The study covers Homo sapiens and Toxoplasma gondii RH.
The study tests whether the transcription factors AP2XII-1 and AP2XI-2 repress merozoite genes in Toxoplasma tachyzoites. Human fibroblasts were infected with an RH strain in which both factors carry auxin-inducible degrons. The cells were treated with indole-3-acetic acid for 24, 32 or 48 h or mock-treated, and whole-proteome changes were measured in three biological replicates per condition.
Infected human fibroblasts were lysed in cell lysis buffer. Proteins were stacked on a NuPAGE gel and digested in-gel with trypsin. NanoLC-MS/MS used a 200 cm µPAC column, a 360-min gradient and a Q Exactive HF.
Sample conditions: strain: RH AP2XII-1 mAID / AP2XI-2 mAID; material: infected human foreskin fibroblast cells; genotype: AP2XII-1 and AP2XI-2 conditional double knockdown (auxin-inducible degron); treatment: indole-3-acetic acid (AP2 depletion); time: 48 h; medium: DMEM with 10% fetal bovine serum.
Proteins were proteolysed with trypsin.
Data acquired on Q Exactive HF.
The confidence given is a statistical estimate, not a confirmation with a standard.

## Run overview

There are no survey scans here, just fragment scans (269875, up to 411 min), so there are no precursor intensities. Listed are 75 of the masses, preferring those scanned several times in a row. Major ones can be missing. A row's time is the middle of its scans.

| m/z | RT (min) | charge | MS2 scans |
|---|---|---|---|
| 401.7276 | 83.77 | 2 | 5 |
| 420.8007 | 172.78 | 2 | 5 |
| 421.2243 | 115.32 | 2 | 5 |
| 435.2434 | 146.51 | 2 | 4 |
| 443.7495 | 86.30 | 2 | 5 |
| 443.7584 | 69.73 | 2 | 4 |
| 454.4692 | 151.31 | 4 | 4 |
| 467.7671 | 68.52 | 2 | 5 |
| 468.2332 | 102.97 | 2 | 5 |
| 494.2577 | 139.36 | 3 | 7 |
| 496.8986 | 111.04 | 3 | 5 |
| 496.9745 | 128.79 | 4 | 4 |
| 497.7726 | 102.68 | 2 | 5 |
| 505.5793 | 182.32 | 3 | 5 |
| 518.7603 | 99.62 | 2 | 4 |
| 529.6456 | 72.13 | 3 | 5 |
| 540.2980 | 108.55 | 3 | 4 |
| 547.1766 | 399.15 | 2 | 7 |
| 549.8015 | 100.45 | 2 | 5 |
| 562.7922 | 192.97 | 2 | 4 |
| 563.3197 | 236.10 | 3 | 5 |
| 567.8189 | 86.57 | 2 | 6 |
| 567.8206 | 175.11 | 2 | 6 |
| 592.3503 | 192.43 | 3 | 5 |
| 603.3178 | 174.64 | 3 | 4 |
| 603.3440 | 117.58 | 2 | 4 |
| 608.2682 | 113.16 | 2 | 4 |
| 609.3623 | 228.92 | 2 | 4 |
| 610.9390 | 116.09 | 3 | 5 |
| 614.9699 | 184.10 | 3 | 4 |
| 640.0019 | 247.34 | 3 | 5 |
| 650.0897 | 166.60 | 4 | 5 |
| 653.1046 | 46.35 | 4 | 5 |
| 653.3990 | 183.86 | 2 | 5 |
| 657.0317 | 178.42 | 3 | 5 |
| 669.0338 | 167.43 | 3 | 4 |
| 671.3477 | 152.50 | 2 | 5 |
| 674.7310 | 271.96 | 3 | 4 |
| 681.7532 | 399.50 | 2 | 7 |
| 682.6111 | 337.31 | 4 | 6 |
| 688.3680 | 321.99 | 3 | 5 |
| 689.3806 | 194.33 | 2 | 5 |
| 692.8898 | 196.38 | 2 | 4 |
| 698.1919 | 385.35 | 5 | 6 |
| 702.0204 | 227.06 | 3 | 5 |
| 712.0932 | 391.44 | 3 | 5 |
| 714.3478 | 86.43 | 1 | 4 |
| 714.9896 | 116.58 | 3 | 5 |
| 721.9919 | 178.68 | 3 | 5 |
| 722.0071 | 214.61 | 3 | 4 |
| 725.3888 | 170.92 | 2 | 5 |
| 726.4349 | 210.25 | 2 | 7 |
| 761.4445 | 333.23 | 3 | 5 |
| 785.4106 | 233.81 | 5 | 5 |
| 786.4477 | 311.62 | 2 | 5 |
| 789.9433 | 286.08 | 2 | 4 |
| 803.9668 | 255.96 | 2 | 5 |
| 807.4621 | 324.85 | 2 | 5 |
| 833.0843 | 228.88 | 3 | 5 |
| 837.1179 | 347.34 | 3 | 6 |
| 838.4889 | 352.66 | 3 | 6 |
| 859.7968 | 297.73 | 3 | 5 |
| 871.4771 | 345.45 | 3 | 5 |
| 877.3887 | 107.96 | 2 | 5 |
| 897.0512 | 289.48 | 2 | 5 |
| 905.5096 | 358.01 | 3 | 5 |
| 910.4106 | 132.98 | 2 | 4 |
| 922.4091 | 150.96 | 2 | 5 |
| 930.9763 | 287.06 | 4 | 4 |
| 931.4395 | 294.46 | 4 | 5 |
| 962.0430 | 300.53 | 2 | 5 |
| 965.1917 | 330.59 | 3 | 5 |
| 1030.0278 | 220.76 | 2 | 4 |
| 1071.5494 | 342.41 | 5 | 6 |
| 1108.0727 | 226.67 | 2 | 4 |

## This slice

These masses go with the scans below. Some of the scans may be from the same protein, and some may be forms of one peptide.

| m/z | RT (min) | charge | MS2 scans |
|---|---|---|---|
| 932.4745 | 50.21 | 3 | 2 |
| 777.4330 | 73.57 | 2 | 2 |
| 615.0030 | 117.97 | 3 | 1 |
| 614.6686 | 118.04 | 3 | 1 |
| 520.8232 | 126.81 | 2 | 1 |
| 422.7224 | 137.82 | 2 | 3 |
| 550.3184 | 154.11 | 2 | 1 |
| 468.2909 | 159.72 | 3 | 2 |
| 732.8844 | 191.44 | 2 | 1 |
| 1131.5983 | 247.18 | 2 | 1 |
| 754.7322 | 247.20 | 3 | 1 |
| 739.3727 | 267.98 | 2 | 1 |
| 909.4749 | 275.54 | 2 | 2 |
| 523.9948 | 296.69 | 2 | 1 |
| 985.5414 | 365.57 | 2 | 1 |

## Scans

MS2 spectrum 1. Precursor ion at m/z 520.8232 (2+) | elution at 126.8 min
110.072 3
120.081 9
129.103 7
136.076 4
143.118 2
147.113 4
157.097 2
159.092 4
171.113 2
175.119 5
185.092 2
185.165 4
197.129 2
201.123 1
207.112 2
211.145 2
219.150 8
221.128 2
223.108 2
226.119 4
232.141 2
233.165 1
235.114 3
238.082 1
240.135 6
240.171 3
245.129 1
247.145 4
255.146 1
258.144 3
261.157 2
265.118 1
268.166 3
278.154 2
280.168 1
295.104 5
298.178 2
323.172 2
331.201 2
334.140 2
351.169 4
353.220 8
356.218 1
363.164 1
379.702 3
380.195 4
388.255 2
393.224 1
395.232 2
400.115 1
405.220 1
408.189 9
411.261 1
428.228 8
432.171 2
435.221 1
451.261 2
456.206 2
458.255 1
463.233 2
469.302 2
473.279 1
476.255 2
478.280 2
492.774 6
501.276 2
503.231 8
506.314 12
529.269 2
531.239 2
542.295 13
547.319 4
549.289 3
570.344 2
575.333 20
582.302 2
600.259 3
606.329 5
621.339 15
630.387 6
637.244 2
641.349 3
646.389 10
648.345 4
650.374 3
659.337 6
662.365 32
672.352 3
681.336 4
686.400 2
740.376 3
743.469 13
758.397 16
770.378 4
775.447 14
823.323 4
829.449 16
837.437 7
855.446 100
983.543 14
Ions assigned:
y1 +K	147.113
y3 +LQ	388.255
y5 +LE	630.387
y6 +L	743.469
b2 +SP	185.092
b3 +L	298.178
b4 +L	411.261
y1-H2O	129.103
y2-NH3	258.144
b3-H2O	280.168
a2	157.097
ID: SPLLLELQK
Match confidence: fairly confident, 90%
Runners-up: none close
Protein: Uncharacterized protein (BN1205_104990, B6KVC0, Toxoplasma gondii)
Another precursor seems to contribute: VFVLDKPHDLFAR (3+), giving y1 175.119, b2 247.145, y3 393.224, y4 506.314, y5 621.339, y6 758.397, y7 855.446, y8 983.543

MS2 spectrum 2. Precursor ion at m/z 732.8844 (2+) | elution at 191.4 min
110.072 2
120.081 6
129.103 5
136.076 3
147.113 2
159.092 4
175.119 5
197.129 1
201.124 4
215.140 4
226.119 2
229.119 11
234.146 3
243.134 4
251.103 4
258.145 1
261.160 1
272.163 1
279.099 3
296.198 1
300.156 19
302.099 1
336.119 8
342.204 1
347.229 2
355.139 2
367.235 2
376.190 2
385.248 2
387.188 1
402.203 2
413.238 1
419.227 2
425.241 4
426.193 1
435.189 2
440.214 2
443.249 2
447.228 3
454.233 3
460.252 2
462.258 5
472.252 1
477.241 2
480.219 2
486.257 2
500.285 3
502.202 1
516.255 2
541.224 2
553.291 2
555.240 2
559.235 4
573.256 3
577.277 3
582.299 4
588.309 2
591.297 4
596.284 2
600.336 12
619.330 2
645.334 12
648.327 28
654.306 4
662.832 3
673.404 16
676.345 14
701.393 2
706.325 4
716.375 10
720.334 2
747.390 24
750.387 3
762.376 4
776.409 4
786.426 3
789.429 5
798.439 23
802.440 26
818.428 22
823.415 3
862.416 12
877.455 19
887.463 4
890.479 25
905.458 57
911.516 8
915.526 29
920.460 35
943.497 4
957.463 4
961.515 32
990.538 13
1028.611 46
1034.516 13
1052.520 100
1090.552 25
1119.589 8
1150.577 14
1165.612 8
Ions assigned:
y1 +K	147.113
y2 +S	234.146
y3 +L	347.229
y4 +D	462.258
y5 +E	591.297
y6 +G	648.327
y7 +V	747.390
y8 +A	818.428
y9 +S	905.458
y10 +F	1052.520
y11 +L	1165.612
y13++ +DA	676.345
b2 +LD	229.119
b3 +A	300.156
b4 +L	413.238
y1-H2O	129.103
y10-H2O	1034.516
a2	201.124
a3	272.163
a4	385.248
int. SAV	258.145
int. GED	302.099
int. ALFS	419.227
int. DALF	447.228
imm. F	120.081
ID: LDALFSAVGEDLSK
Match confidence: confident, 99%
Runners-up: none close
Protein: Methyltransferase domain containing protein (BN1205_034570, B9QGC8, Toxoplasma gondii)
Another precursor seems to contribute: DYGVLLEGSGLALR (2+), giving y1 175.119, b2 279.099, b3 336.119, b4 435.189, y7 673.404, y8 802.440, y9 915.526, y10 1028.611

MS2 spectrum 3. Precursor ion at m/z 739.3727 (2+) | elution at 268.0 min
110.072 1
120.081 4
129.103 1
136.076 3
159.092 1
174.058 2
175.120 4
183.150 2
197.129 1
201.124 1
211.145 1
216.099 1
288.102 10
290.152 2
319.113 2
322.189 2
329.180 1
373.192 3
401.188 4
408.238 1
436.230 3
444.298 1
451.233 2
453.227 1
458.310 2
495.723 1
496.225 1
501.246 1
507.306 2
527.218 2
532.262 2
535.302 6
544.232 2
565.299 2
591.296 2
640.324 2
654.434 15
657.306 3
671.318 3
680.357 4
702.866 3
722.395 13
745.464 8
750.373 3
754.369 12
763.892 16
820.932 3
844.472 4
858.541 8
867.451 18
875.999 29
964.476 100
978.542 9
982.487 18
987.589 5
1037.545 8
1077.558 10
Ions assigned:
y1 +R	175.120
y2 +F	322.189
y3 +E	451.233
y8	964.476
y9 +L	1077.558
b1 +[Acetyl]-M	174.058
b2 +N	288.102
b3 +L	401.188
a3	373.192
imm. F	120.081
ID: [Acetyl]-MNLLPSSIEEFR
Match confidence: confident, 99%
Runners-up: none close
Protein: Methyltransferase domain containing protein (BN1205_034570, B9QGC8, Toxoplasma gondii)

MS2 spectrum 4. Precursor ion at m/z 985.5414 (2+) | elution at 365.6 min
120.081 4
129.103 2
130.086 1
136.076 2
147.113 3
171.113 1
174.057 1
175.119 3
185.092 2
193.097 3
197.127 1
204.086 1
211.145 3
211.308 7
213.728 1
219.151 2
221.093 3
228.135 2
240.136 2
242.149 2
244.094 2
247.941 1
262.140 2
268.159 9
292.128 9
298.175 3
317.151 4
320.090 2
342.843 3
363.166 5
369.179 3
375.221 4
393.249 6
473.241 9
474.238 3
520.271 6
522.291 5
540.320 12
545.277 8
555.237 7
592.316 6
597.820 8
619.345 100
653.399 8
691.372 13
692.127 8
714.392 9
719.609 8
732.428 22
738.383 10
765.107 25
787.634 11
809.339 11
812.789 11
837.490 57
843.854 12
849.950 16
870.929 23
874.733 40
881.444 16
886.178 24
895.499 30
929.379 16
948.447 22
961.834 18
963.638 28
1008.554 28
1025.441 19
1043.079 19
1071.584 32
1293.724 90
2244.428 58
Ions assigned:
y1 +K	147.113
y2 +D	262.140
y3 +L	375.221
y4 +F	522.291
y5 +P	619.345
y6 +L	732.428
y7 +Y	895.499
y11	1293.724
b2 +GY	221.093
b3 +A	292.128
b4 +A	363.166
y1-H2O	129.103
y1-NH3	130.086
a2	193.097
int. PFLD	473.241
imm. F	120.081
imm. Y	136.076
ID: GYAALTVGDLIYLPFLDK with an M+1 precursor
Match confidence: confident, 99%
Runners-up: none close
Protein: Ubiquitin fusion degradation domain-containing protein (BN1205_017800, A0A125YHC7, Toxoplasma gondii)

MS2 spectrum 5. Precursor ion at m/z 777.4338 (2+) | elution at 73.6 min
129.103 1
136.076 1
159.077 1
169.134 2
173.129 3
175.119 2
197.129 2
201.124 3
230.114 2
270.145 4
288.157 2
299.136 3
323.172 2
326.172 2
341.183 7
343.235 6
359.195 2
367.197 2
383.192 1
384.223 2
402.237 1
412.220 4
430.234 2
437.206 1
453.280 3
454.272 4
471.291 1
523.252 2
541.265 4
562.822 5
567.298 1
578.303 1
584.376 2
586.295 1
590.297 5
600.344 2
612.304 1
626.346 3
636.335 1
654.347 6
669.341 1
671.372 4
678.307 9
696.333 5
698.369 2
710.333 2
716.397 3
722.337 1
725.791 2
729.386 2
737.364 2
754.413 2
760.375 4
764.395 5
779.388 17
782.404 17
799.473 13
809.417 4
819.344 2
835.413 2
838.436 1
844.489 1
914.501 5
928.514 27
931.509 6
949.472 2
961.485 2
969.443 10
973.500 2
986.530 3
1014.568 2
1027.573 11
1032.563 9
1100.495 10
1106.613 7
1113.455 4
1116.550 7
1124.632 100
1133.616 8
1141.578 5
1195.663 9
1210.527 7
Ions assigned:
y3 +PVK	343.235
y4 +Q	471.291
y5 +L	584.376
y8 +GSA	799.473
y9 +E	928.514
y10 +V	1027.573
y11 +P	1124.632
y11++	562.822
y12 +A	1195.663
b2 +SL	201.124
b3 +S	288.157
b4 +A	359.195
b5 +A	430.234
b7 +PV	626.346
y1-H2O	129.103
y4-H2O	453.280
y4-NH3	454.272
y11-H2O	1106.613
b3-H2O	270.145
b4-H2O	341.183
b5-H2O	412.220
a2	173.129
a5	402.237
int. SA	159.077
int. PV-CO	169.134
int. PV	197.129
int. SAA	230.114
int. PVE	326.172
int. PVEG	383.192
int. PVEGSA	541.265
ID: SLSAAPVEGSALQPVK
Match confidence: confident, 99%
Runners-up: none close
Protein: Methyltransferase domain containing protein (BN1205_034570, B9QGC8, Toxoplasma gondii)

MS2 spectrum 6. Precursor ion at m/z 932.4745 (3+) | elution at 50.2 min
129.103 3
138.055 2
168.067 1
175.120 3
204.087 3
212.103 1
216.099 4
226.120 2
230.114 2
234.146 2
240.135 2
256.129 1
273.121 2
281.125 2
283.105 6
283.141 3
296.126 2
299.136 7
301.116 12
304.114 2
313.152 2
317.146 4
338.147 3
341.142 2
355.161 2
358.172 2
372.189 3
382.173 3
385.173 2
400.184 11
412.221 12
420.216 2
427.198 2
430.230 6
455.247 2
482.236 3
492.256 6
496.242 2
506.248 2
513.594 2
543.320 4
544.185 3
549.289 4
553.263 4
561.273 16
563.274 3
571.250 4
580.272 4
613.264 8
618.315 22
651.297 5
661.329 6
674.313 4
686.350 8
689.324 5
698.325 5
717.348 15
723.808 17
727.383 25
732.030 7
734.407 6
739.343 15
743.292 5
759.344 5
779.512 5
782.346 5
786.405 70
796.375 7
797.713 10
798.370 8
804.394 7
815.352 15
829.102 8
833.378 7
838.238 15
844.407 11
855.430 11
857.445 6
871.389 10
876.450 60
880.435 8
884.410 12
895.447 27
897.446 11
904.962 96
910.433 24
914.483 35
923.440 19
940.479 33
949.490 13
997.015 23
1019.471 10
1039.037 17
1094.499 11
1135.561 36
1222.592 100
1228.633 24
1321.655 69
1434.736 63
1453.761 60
Ions assigned:
y2 +SK	234.146
y4 +AD	420.216
y6 +PT	618.315
y8 +PA	786.405
y9 +K	914.483
y12 +SQV	1228.633
y14 +PQ	1453.761
y14++	727.383
y18++	876.450
y19++ +G	904.962
y20++ +A	940.479
y21++ +L	997.015
y1-H2O	129.103
y22-NH3++	1039.037
b4-H2O	283.141
b6-H2O	482.236
b10-H2O	897.446
int. GPG	212.103
int. AGP	226.120
int. AGT	230.114
int. ANS	273.121
int. PGGS	299.136
int. SPQ	313.152
int. AGTQ	358.172
int. PTAD	385.173
int. SPQS	400.184
int. PAPTAD	553.263
ID: AAGTQANSTLAGPGGSPQSQVKPAPTADSK with an M+1 precursor
Match confidence: fairly confident, 90%
Runners-up: none close
Protein: Uncharacterized protein (BN1205_104990, B6KVC0, Toxoplasma gondii)

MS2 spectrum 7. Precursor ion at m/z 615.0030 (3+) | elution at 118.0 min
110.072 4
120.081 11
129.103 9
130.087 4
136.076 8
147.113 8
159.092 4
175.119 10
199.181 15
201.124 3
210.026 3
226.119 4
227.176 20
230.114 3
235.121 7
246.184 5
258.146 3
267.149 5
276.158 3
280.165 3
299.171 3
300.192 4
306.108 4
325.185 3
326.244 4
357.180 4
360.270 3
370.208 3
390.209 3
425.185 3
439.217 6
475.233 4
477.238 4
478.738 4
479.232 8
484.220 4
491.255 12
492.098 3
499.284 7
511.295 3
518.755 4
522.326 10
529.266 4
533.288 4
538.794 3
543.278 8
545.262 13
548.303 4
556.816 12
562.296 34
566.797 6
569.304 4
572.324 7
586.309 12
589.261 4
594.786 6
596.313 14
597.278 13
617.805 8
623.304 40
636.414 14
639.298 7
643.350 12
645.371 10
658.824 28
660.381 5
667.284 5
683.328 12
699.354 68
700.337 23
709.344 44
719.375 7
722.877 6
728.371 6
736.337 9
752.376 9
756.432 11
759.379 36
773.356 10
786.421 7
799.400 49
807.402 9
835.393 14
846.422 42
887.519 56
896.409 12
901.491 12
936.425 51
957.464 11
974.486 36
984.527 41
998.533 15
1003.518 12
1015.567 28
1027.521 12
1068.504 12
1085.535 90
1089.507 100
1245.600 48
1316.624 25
Ions assigned:
y1 +R	175.119
y4 +SAG	390.209
y5 +T	491.255
y6 +A	562.296
y7 +H	699.354
y8 +F	846.422
y9 +Q	974.486
y10 +D	1089.507
y10++	545.262
y11++ +V	594.786
y12 +G	1245.600
y12++	623.304
y13 +A	1316.624
y13++	658.824
y14++ +T	709.344
b2 +LL	227.176
b3 +V	326.244
y9-NH3	957.464
y9-H2O++	478.738
y9-NH3++	479.232
y14-H2O++	700.337
y16-H2O++	799.400
b7-H2O	636.414
a2	199.181
int. VT	201.124
int. TAG	230.114
int. VVT	300.192
imm. H	110.072
imm. F	120.081
ID: LLVVTAGVDQFHATSAGR with an M+1 precursor
Match confidence: confident, 99%
Runners-up: none close
Protein: Methyltransferase domain containing protein (BN1205_034570, B9QGC8, Toxoplasma gondii)

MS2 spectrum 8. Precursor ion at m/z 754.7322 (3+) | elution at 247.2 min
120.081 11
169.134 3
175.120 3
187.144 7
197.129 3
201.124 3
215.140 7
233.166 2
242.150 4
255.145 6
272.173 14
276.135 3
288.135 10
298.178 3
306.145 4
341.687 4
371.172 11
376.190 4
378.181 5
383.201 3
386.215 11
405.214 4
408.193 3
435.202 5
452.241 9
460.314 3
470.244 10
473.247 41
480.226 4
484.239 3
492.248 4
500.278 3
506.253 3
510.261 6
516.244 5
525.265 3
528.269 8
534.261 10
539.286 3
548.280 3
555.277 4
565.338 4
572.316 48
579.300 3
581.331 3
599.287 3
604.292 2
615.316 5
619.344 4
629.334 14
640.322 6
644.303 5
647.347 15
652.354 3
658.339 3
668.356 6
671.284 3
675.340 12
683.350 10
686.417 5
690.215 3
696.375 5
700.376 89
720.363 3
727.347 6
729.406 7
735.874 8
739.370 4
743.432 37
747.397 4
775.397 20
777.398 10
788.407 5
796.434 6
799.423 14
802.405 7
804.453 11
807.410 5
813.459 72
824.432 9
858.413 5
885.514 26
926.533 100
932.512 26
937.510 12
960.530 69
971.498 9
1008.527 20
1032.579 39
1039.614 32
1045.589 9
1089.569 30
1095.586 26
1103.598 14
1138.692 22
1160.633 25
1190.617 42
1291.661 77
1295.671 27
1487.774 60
Ions assigned:
y1 +R	175.120
y2 +P	272.173
y3 +N	386.215
y4 +S	473.247
y5 +V	572.316
y6 +Q	700.376
y7 +L	813.459
y8 +F	960.530
y9 +E	1089.569
y10 +T	1190.617
y11 +T	1291.661
y13 +PV	1487.774
b3 +GTF	306.145
b4 +V	405.214
b5 +E	534.261
b6 +L	647.347
b7 +Q	775.397
y2-NH3	255.145
y6-NH3	683.350
y6-H2O++	341.687
y7-NH3	796.434
y13-NH3++	735.874
y14-H2O++	799.423
b3-H2O	288.135
b5-H2O	516.244
b6-H2O	629.334
a6	619.344
int. PV-CO	169.134
int. PV	197.129
int. VT	201.124
int. LQ	242.150
int. PVT	298.178
int. FVE	376.190
int. PVTTE	528.269
int. PVTTEF	675.340
imm. F	120.081
ID: GTFVELQPVTTEFLQVSNPR
Match confidence: confident, 99%
Runners-up: none close
Protein: Ubiquitin fusion degradation domain-containing protein (BN1205_017800, A0A125YHC7, Toxoplasma gondii)

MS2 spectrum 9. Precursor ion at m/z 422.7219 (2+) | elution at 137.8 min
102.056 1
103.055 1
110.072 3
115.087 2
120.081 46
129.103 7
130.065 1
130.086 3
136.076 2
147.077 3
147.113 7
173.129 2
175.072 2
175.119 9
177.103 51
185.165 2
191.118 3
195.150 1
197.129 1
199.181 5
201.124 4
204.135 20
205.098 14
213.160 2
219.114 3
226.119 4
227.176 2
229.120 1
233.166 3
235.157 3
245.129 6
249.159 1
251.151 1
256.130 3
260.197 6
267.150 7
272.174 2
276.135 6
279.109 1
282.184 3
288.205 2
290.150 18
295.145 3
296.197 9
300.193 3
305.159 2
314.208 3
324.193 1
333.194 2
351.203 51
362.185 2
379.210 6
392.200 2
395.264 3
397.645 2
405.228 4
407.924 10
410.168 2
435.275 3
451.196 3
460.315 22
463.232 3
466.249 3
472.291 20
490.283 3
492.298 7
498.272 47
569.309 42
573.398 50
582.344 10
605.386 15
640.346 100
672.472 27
Ions assigned:
y1 +K	147.113
y2 +G	204.135
y3 +F	351.203
y4 +F	498.272
y5 +A	569.309
y6 +A	640.346
b2 +GF	205.098
b3 +A	276.135
y1-H2O	129.103
y1-NH3	130.086
y3-H2O	333.194
a2	177.103
int. FA-CO	191.118
int. FA	219.114
int. FF-CO	267.150
int. FAA	290.150
int. FF	295.145
imm. F	120.081
ID: GFAAFFGK
Match confidence: confident, 99%
Runners-up: none close
Protein: Ubiquitin fusion degradation domain-containing protein (BN1205_017800, A0A125YHC7, Toxoplasma gondii)

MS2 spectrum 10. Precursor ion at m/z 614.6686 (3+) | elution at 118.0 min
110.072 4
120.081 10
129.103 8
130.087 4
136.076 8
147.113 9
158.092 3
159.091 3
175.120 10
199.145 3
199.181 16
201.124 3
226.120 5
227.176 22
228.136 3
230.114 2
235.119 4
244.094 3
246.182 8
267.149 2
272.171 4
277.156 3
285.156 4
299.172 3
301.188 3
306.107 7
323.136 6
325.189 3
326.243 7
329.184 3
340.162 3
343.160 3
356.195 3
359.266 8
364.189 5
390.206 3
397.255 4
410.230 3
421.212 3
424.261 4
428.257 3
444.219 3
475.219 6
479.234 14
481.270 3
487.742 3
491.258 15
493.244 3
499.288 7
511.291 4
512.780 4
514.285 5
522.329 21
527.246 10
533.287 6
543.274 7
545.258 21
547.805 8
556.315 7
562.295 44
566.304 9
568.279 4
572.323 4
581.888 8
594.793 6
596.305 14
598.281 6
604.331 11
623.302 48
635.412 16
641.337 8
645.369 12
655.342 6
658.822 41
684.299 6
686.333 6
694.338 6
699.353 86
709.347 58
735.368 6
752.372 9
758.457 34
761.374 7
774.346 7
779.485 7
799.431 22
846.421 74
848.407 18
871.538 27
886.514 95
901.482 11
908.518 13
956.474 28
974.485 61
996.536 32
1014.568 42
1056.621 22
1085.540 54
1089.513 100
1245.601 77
Ions assigned:
y1 +R	175.120
y5	491.258
y6 +A	562.295
y7 +H	699.353
y8 +F	846.421
y9 +Q	974.485
y9++	487.742
y10 +D	1089.513
y10++	545.258
y11++ +V	594.793
y12 +G	1245.601
y12++	623.302
y13++ +A	658.822
y14++ +T	709.347
b2 +LL	227.176
b3 +V	326.243
y1-NH3	158.092
y9-H2O	956.474
y9-NH3++	479.234
a2	199.181
int. VV	199.145
int. VT	201.124
int. AGV	228.136
int. TAG	230.114
int. DQ	244.094
int. VTAG	329.184
int. VDQ	343.160
imm. H	110.072
imm. F	120.081
ID: LLVVTAGVDQFHATSAGR
Match confidence: confident, 99%
Runners-up: none close
Protein: Methyltransferase domain containing protein (BN1205_034570, B9QGC8, Toxoplasma gondii)

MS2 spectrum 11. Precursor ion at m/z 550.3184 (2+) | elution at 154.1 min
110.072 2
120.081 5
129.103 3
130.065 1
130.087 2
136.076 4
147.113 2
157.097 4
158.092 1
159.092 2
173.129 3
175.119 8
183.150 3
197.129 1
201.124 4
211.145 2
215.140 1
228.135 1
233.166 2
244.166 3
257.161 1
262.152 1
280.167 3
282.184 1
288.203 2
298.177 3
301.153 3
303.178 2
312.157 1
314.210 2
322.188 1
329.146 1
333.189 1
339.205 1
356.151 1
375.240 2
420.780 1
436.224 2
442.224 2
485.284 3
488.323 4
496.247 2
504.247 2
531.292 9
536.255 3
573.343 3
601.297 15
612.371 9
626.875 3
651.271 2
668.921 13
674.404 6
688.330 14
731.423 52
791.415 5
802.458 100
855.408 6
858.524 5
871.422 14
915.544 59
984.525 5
Ions assigned:
y1 +R	175.119
y3 +TV	375.240
y4 +I	488.323
y5 +W	674.404
y6 +G	731.423
y7 +A	802.458
y8 +L	915.544
b3 +SPL	298.177
y1-NH3	158.092
y2-NH3	257.161
b3-H2O	280.167
a2	157.097
int. TV-CO	173.129
int. PL-CO	183.150
int. IT-H2O	197.129
int. TV	201.124
int. PL	211.145
int. IT	215.140
int. PLA	282.184
int. ITV	314.210
int. PLAG	339.205
imm. W	159.092
ID: SPLAGWITVR
Match confidence: confident, 99%
Runners-up: none close
Protein: Methyltransferase domain containing protein (BN1205_034570, B9QGC8, Toxoplasma gondii)

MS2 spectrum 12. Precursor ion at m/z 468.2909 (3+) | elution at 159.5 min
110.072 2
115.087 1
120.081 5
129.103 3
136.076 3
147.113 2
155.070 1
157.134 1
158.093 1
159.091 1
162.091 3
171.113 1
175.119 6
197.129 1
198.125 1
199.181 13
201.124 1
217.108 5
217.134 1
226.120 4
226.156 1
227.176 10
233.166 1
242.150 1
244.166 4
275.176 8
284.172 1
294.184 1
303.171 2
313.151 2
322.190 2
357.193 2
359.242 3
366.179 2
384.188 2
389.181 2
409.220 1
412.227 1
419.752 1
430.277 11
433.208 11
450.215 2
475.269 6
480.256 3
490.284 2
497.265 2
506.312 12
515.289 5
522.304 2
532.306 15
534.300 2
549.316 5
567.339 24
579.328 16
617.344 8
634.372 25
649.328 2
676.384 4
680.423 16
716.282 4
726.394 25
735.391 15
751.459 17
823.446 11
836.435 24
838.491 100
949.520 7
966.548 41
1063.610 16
Ions assigned:
y1 +R	175.119
y3 +LA	359.242
y4 +A	430.277
y5 +H	567.339
y5++	284.172
y6 +L	680.423
y7 +A	751.459
y8 +S	838.491
y8++	419.752
y9 +Q	966.548
y10 +P	1063.610
y10++	532.306
b2 +IL	227.176
y1-NH3	158.093
y9-NH3	949.520
y9-NH3++	475.269
a2	199.181
int. PQ-CO	198.125
int. PQ	226.120
int. PQS	313.151
int. ALH	322.190
int. PQSA	384.188
int. SALH	409.220
imm. H	110.072
ID: ILLPQSALHALAR
Match confidence: confident, 99%
Runners-up: none close
Protein: Ubiquitin fusion degradation domain-containing protein (BN1205_017800, A0A125YHC7, Toxoplasma gondii)

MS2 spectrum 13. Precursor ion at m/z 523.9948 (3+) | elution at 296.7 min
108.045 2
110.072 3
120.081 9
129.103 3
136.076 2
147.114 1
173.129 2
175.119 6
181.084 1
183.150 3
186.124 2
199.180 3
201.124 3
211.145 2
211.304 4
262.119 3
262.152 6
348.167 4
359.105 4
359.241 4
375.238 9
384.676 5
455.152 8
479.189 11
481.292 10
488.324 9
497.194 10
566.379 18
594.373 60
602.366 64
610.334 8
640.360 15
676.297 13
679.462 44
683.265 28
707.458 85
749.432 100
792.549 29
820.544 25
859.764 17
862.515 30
Ions assigned:
y1 +R	175.119
y2 +S	262.152
y3 +L	375.238
y4 +L	488.324
y5 +N	602.366
y6 +F	749.432
y7 +L	862.515
b5	481.292
b6 +I	594.373
b7 +L	707.458
b8 +L	820.544
a6	566.379
a7	679.462
a8	792.549
int. LS-CO	173.129
int. LS	201.124
int. FN	262.119
imm. F	120.081
ID: LRPGGILLFNLLSR with an M+1 precursor
Match confidence: confident, 99%
Runners-up: none close
Protein: Methyltransferase domain containing protein (BN1205_034570, B9QGC8, Toxoplasma gondii)

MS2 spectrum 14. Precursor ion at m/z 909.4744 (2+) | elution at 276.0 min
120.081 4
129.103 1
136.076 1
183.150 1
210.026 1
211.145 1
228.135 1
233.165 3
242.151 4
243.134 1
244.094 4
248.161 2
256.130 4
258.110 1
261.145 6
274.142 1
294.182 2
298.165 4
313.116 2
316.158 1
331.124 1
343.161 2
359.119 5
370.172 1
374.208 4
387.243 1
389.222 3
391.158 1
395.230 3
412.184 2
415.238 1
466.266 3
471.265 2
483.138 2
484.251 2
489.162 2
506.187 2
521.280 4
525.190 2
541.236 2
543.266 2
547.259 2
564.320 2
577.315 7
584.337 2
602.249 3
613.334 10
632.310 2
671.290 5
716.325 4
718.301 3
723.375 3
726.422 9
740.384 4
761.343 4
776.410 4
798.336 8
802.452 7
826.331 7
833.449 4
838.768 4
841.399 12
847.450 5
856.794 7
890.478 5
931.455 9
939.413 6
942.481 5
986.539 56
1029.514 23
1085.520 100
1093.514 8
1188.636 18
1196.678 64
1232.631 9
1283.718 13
Ions assigned:
y2 +TK	248.161
y3 +F	395.230
y4 +A	466.266
y5 +F	613.334
y6 +L	726.422
y8 +PY	986.539
y10 +PL	1196.678
y11 +S	1283.718
b3 +SSV	274.142
y1-H2O	129.103
b3-H2O	256.130
b4-H2O	343.161
int. LPY	374.208
int. PLPY	471.265
int. PYLF	521.280
imm. F	120.081
imm. Y	136.076
ID: SSVSSSSPLPYLFAFTK
Match confidence: confident, 99%
Runners-up: none close
Protein: Methyltransferase domain containing protein (BN1205_034570, B9QGC8, Toxoplasma gondii)

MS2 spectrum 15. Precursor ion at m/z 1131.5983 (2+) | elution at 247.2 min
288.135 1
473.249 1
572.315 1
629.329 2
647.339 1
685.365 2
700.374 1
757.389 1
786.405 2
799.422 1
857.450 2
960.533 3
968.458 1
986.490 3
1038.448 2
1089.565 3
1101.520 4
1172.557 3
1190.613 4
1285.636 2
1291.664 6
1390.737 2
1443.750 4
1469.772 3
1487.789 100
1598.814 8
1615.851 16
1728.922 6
The same neutral mass as scan 8, in a different charge state and at about the same time. Recurring here: scan 8's y4, y5, y6, y8, y9, y10, y11 and y13.
Ions assigned:
y4	473.249
y5 +V	572.315
y6 +Q	700.374
y8 +FL	960.533
y9 +E	1089.565
y10 +T	1190.613
y11 +T	1291.664
y12 +V	1390.737
y13 +P	1487.789
y14 +Q	1615.851
y15 +L	1728.922
b6	647.339
y13-H2O	1469.772
y14-NH3	1598.814
y14-H2O++	799.422
b3-H2O	288.135
b6-H2O	629.329
b7-H2O	757.389
b12-NH3	1285.636
ID: GTFVELQPVTTEFLQVSNPR
Match confidence: confident, 99%
Runners-up: none close
Protein: Ubiquitin fusion degradation domain-containing protein (BN1205_017800, A0A125YHC7, Toxoplasma gondii)

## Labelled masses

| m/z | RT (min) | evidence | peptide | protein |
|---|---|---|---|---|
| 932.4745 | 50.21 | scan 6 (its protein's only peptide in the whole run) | AAGTQANSTLAGPGGSPQSQVKPAPTADSK with an M+1 precursor | Uncharacterized protein (B6KVC0) (rests on one peptide) |
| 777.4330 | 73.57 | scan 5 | SLSAAPVEGSALQPVK | Methyltransferase domain containing protein (B9QGC8) |
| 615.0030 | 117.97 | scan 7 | LLVVTAGVDQFHATSAGR with an M+1 precursor | Methyltransferase domain containing protein (B9QGC8) |
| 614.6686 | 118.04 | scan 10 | LLVVTAGVDQFHATSAGR | Methyltransferase domain containing protein (B9QGC8) |
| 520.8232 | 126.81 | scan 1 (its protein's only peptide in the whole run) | SPLLLELQK | Uncharacterized protein (B6KVC0) (rests on one peptide) |
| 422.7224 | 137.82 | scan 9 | GFAAFFGK | Ubiquitin fusion degradation domain-containing protein (A0A125YHC7) |
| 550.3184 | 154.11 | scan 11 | SPLAGWITVR | Methyltransferase domain containing protein (B9QGC8) |
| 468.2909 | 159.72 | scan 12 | ILLPQSALHALAR | Ubiquitin fusion degradation domain-containing protein (A0A125YHC7) |
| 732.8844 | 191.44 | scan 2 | LDALFSAVGEDLSK | Methyltransferase domain containing protein (B9QGC8) |
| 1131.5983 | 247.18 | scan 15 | GTFVELQPVTTEFLQVSNPR | Ubiquitin fusion degradation domain-containing protein (A0A125YHC7) |
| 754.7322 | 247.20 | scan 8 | GTFVELQPVTTEFLQVSNPR | Ubiquitin fusion degradation domain-containing protein (A0A125YHC7) |
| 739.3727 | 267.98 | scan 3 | [Acetyl]-MNLLPSSIEEFR | Methyltransferase domain containing protein (B9QGC8) |
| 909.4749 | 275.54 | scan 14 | SSVSSSSPLPYLFAFTK | Methyltransferase domain containing protein (B9QGC8) |
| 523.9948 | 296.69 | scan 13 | LRPGGILLFNLLSR with an M+1 precursor | Methyltransferase domain containing protein (B9QGC8) |
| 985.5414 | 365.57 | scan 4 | GYAALTVGDLIYLPFLDK with an M+1 precursor | Ubiquitin fusion degradation domain-containing protein (A0A125YHC7) |

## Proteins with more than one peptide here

- Scans 1 and 6: 2 peptides of Uncharacterized protein (BN1205_104990, B6KVC0, Toxoplasma gondii). These scans cover residues 825-833 and 1127-1156 of its 1208 residues.
- Scans 2, 3, 5, 7, 10, 11, 13 and 14: 7 peptides of Methyltransferase domain containing protein (BN1205_034570, B9QGC8, Toxoplasma gondii). These scans cover residues 1-12, 276-308, 444-461, 516-525, 725-738 and 790-803 of its 842 residues.
- Scans 4, 8, 9, 12 and 15: 4 peptides of Ubiquitin fusion degradation domain-containing protein (BN1205_017800, A0A125YHC7, Toxoplasma gondii). These scans cover residues 46-58, 120-139, 148-165 and 323-330 of its 335 residues.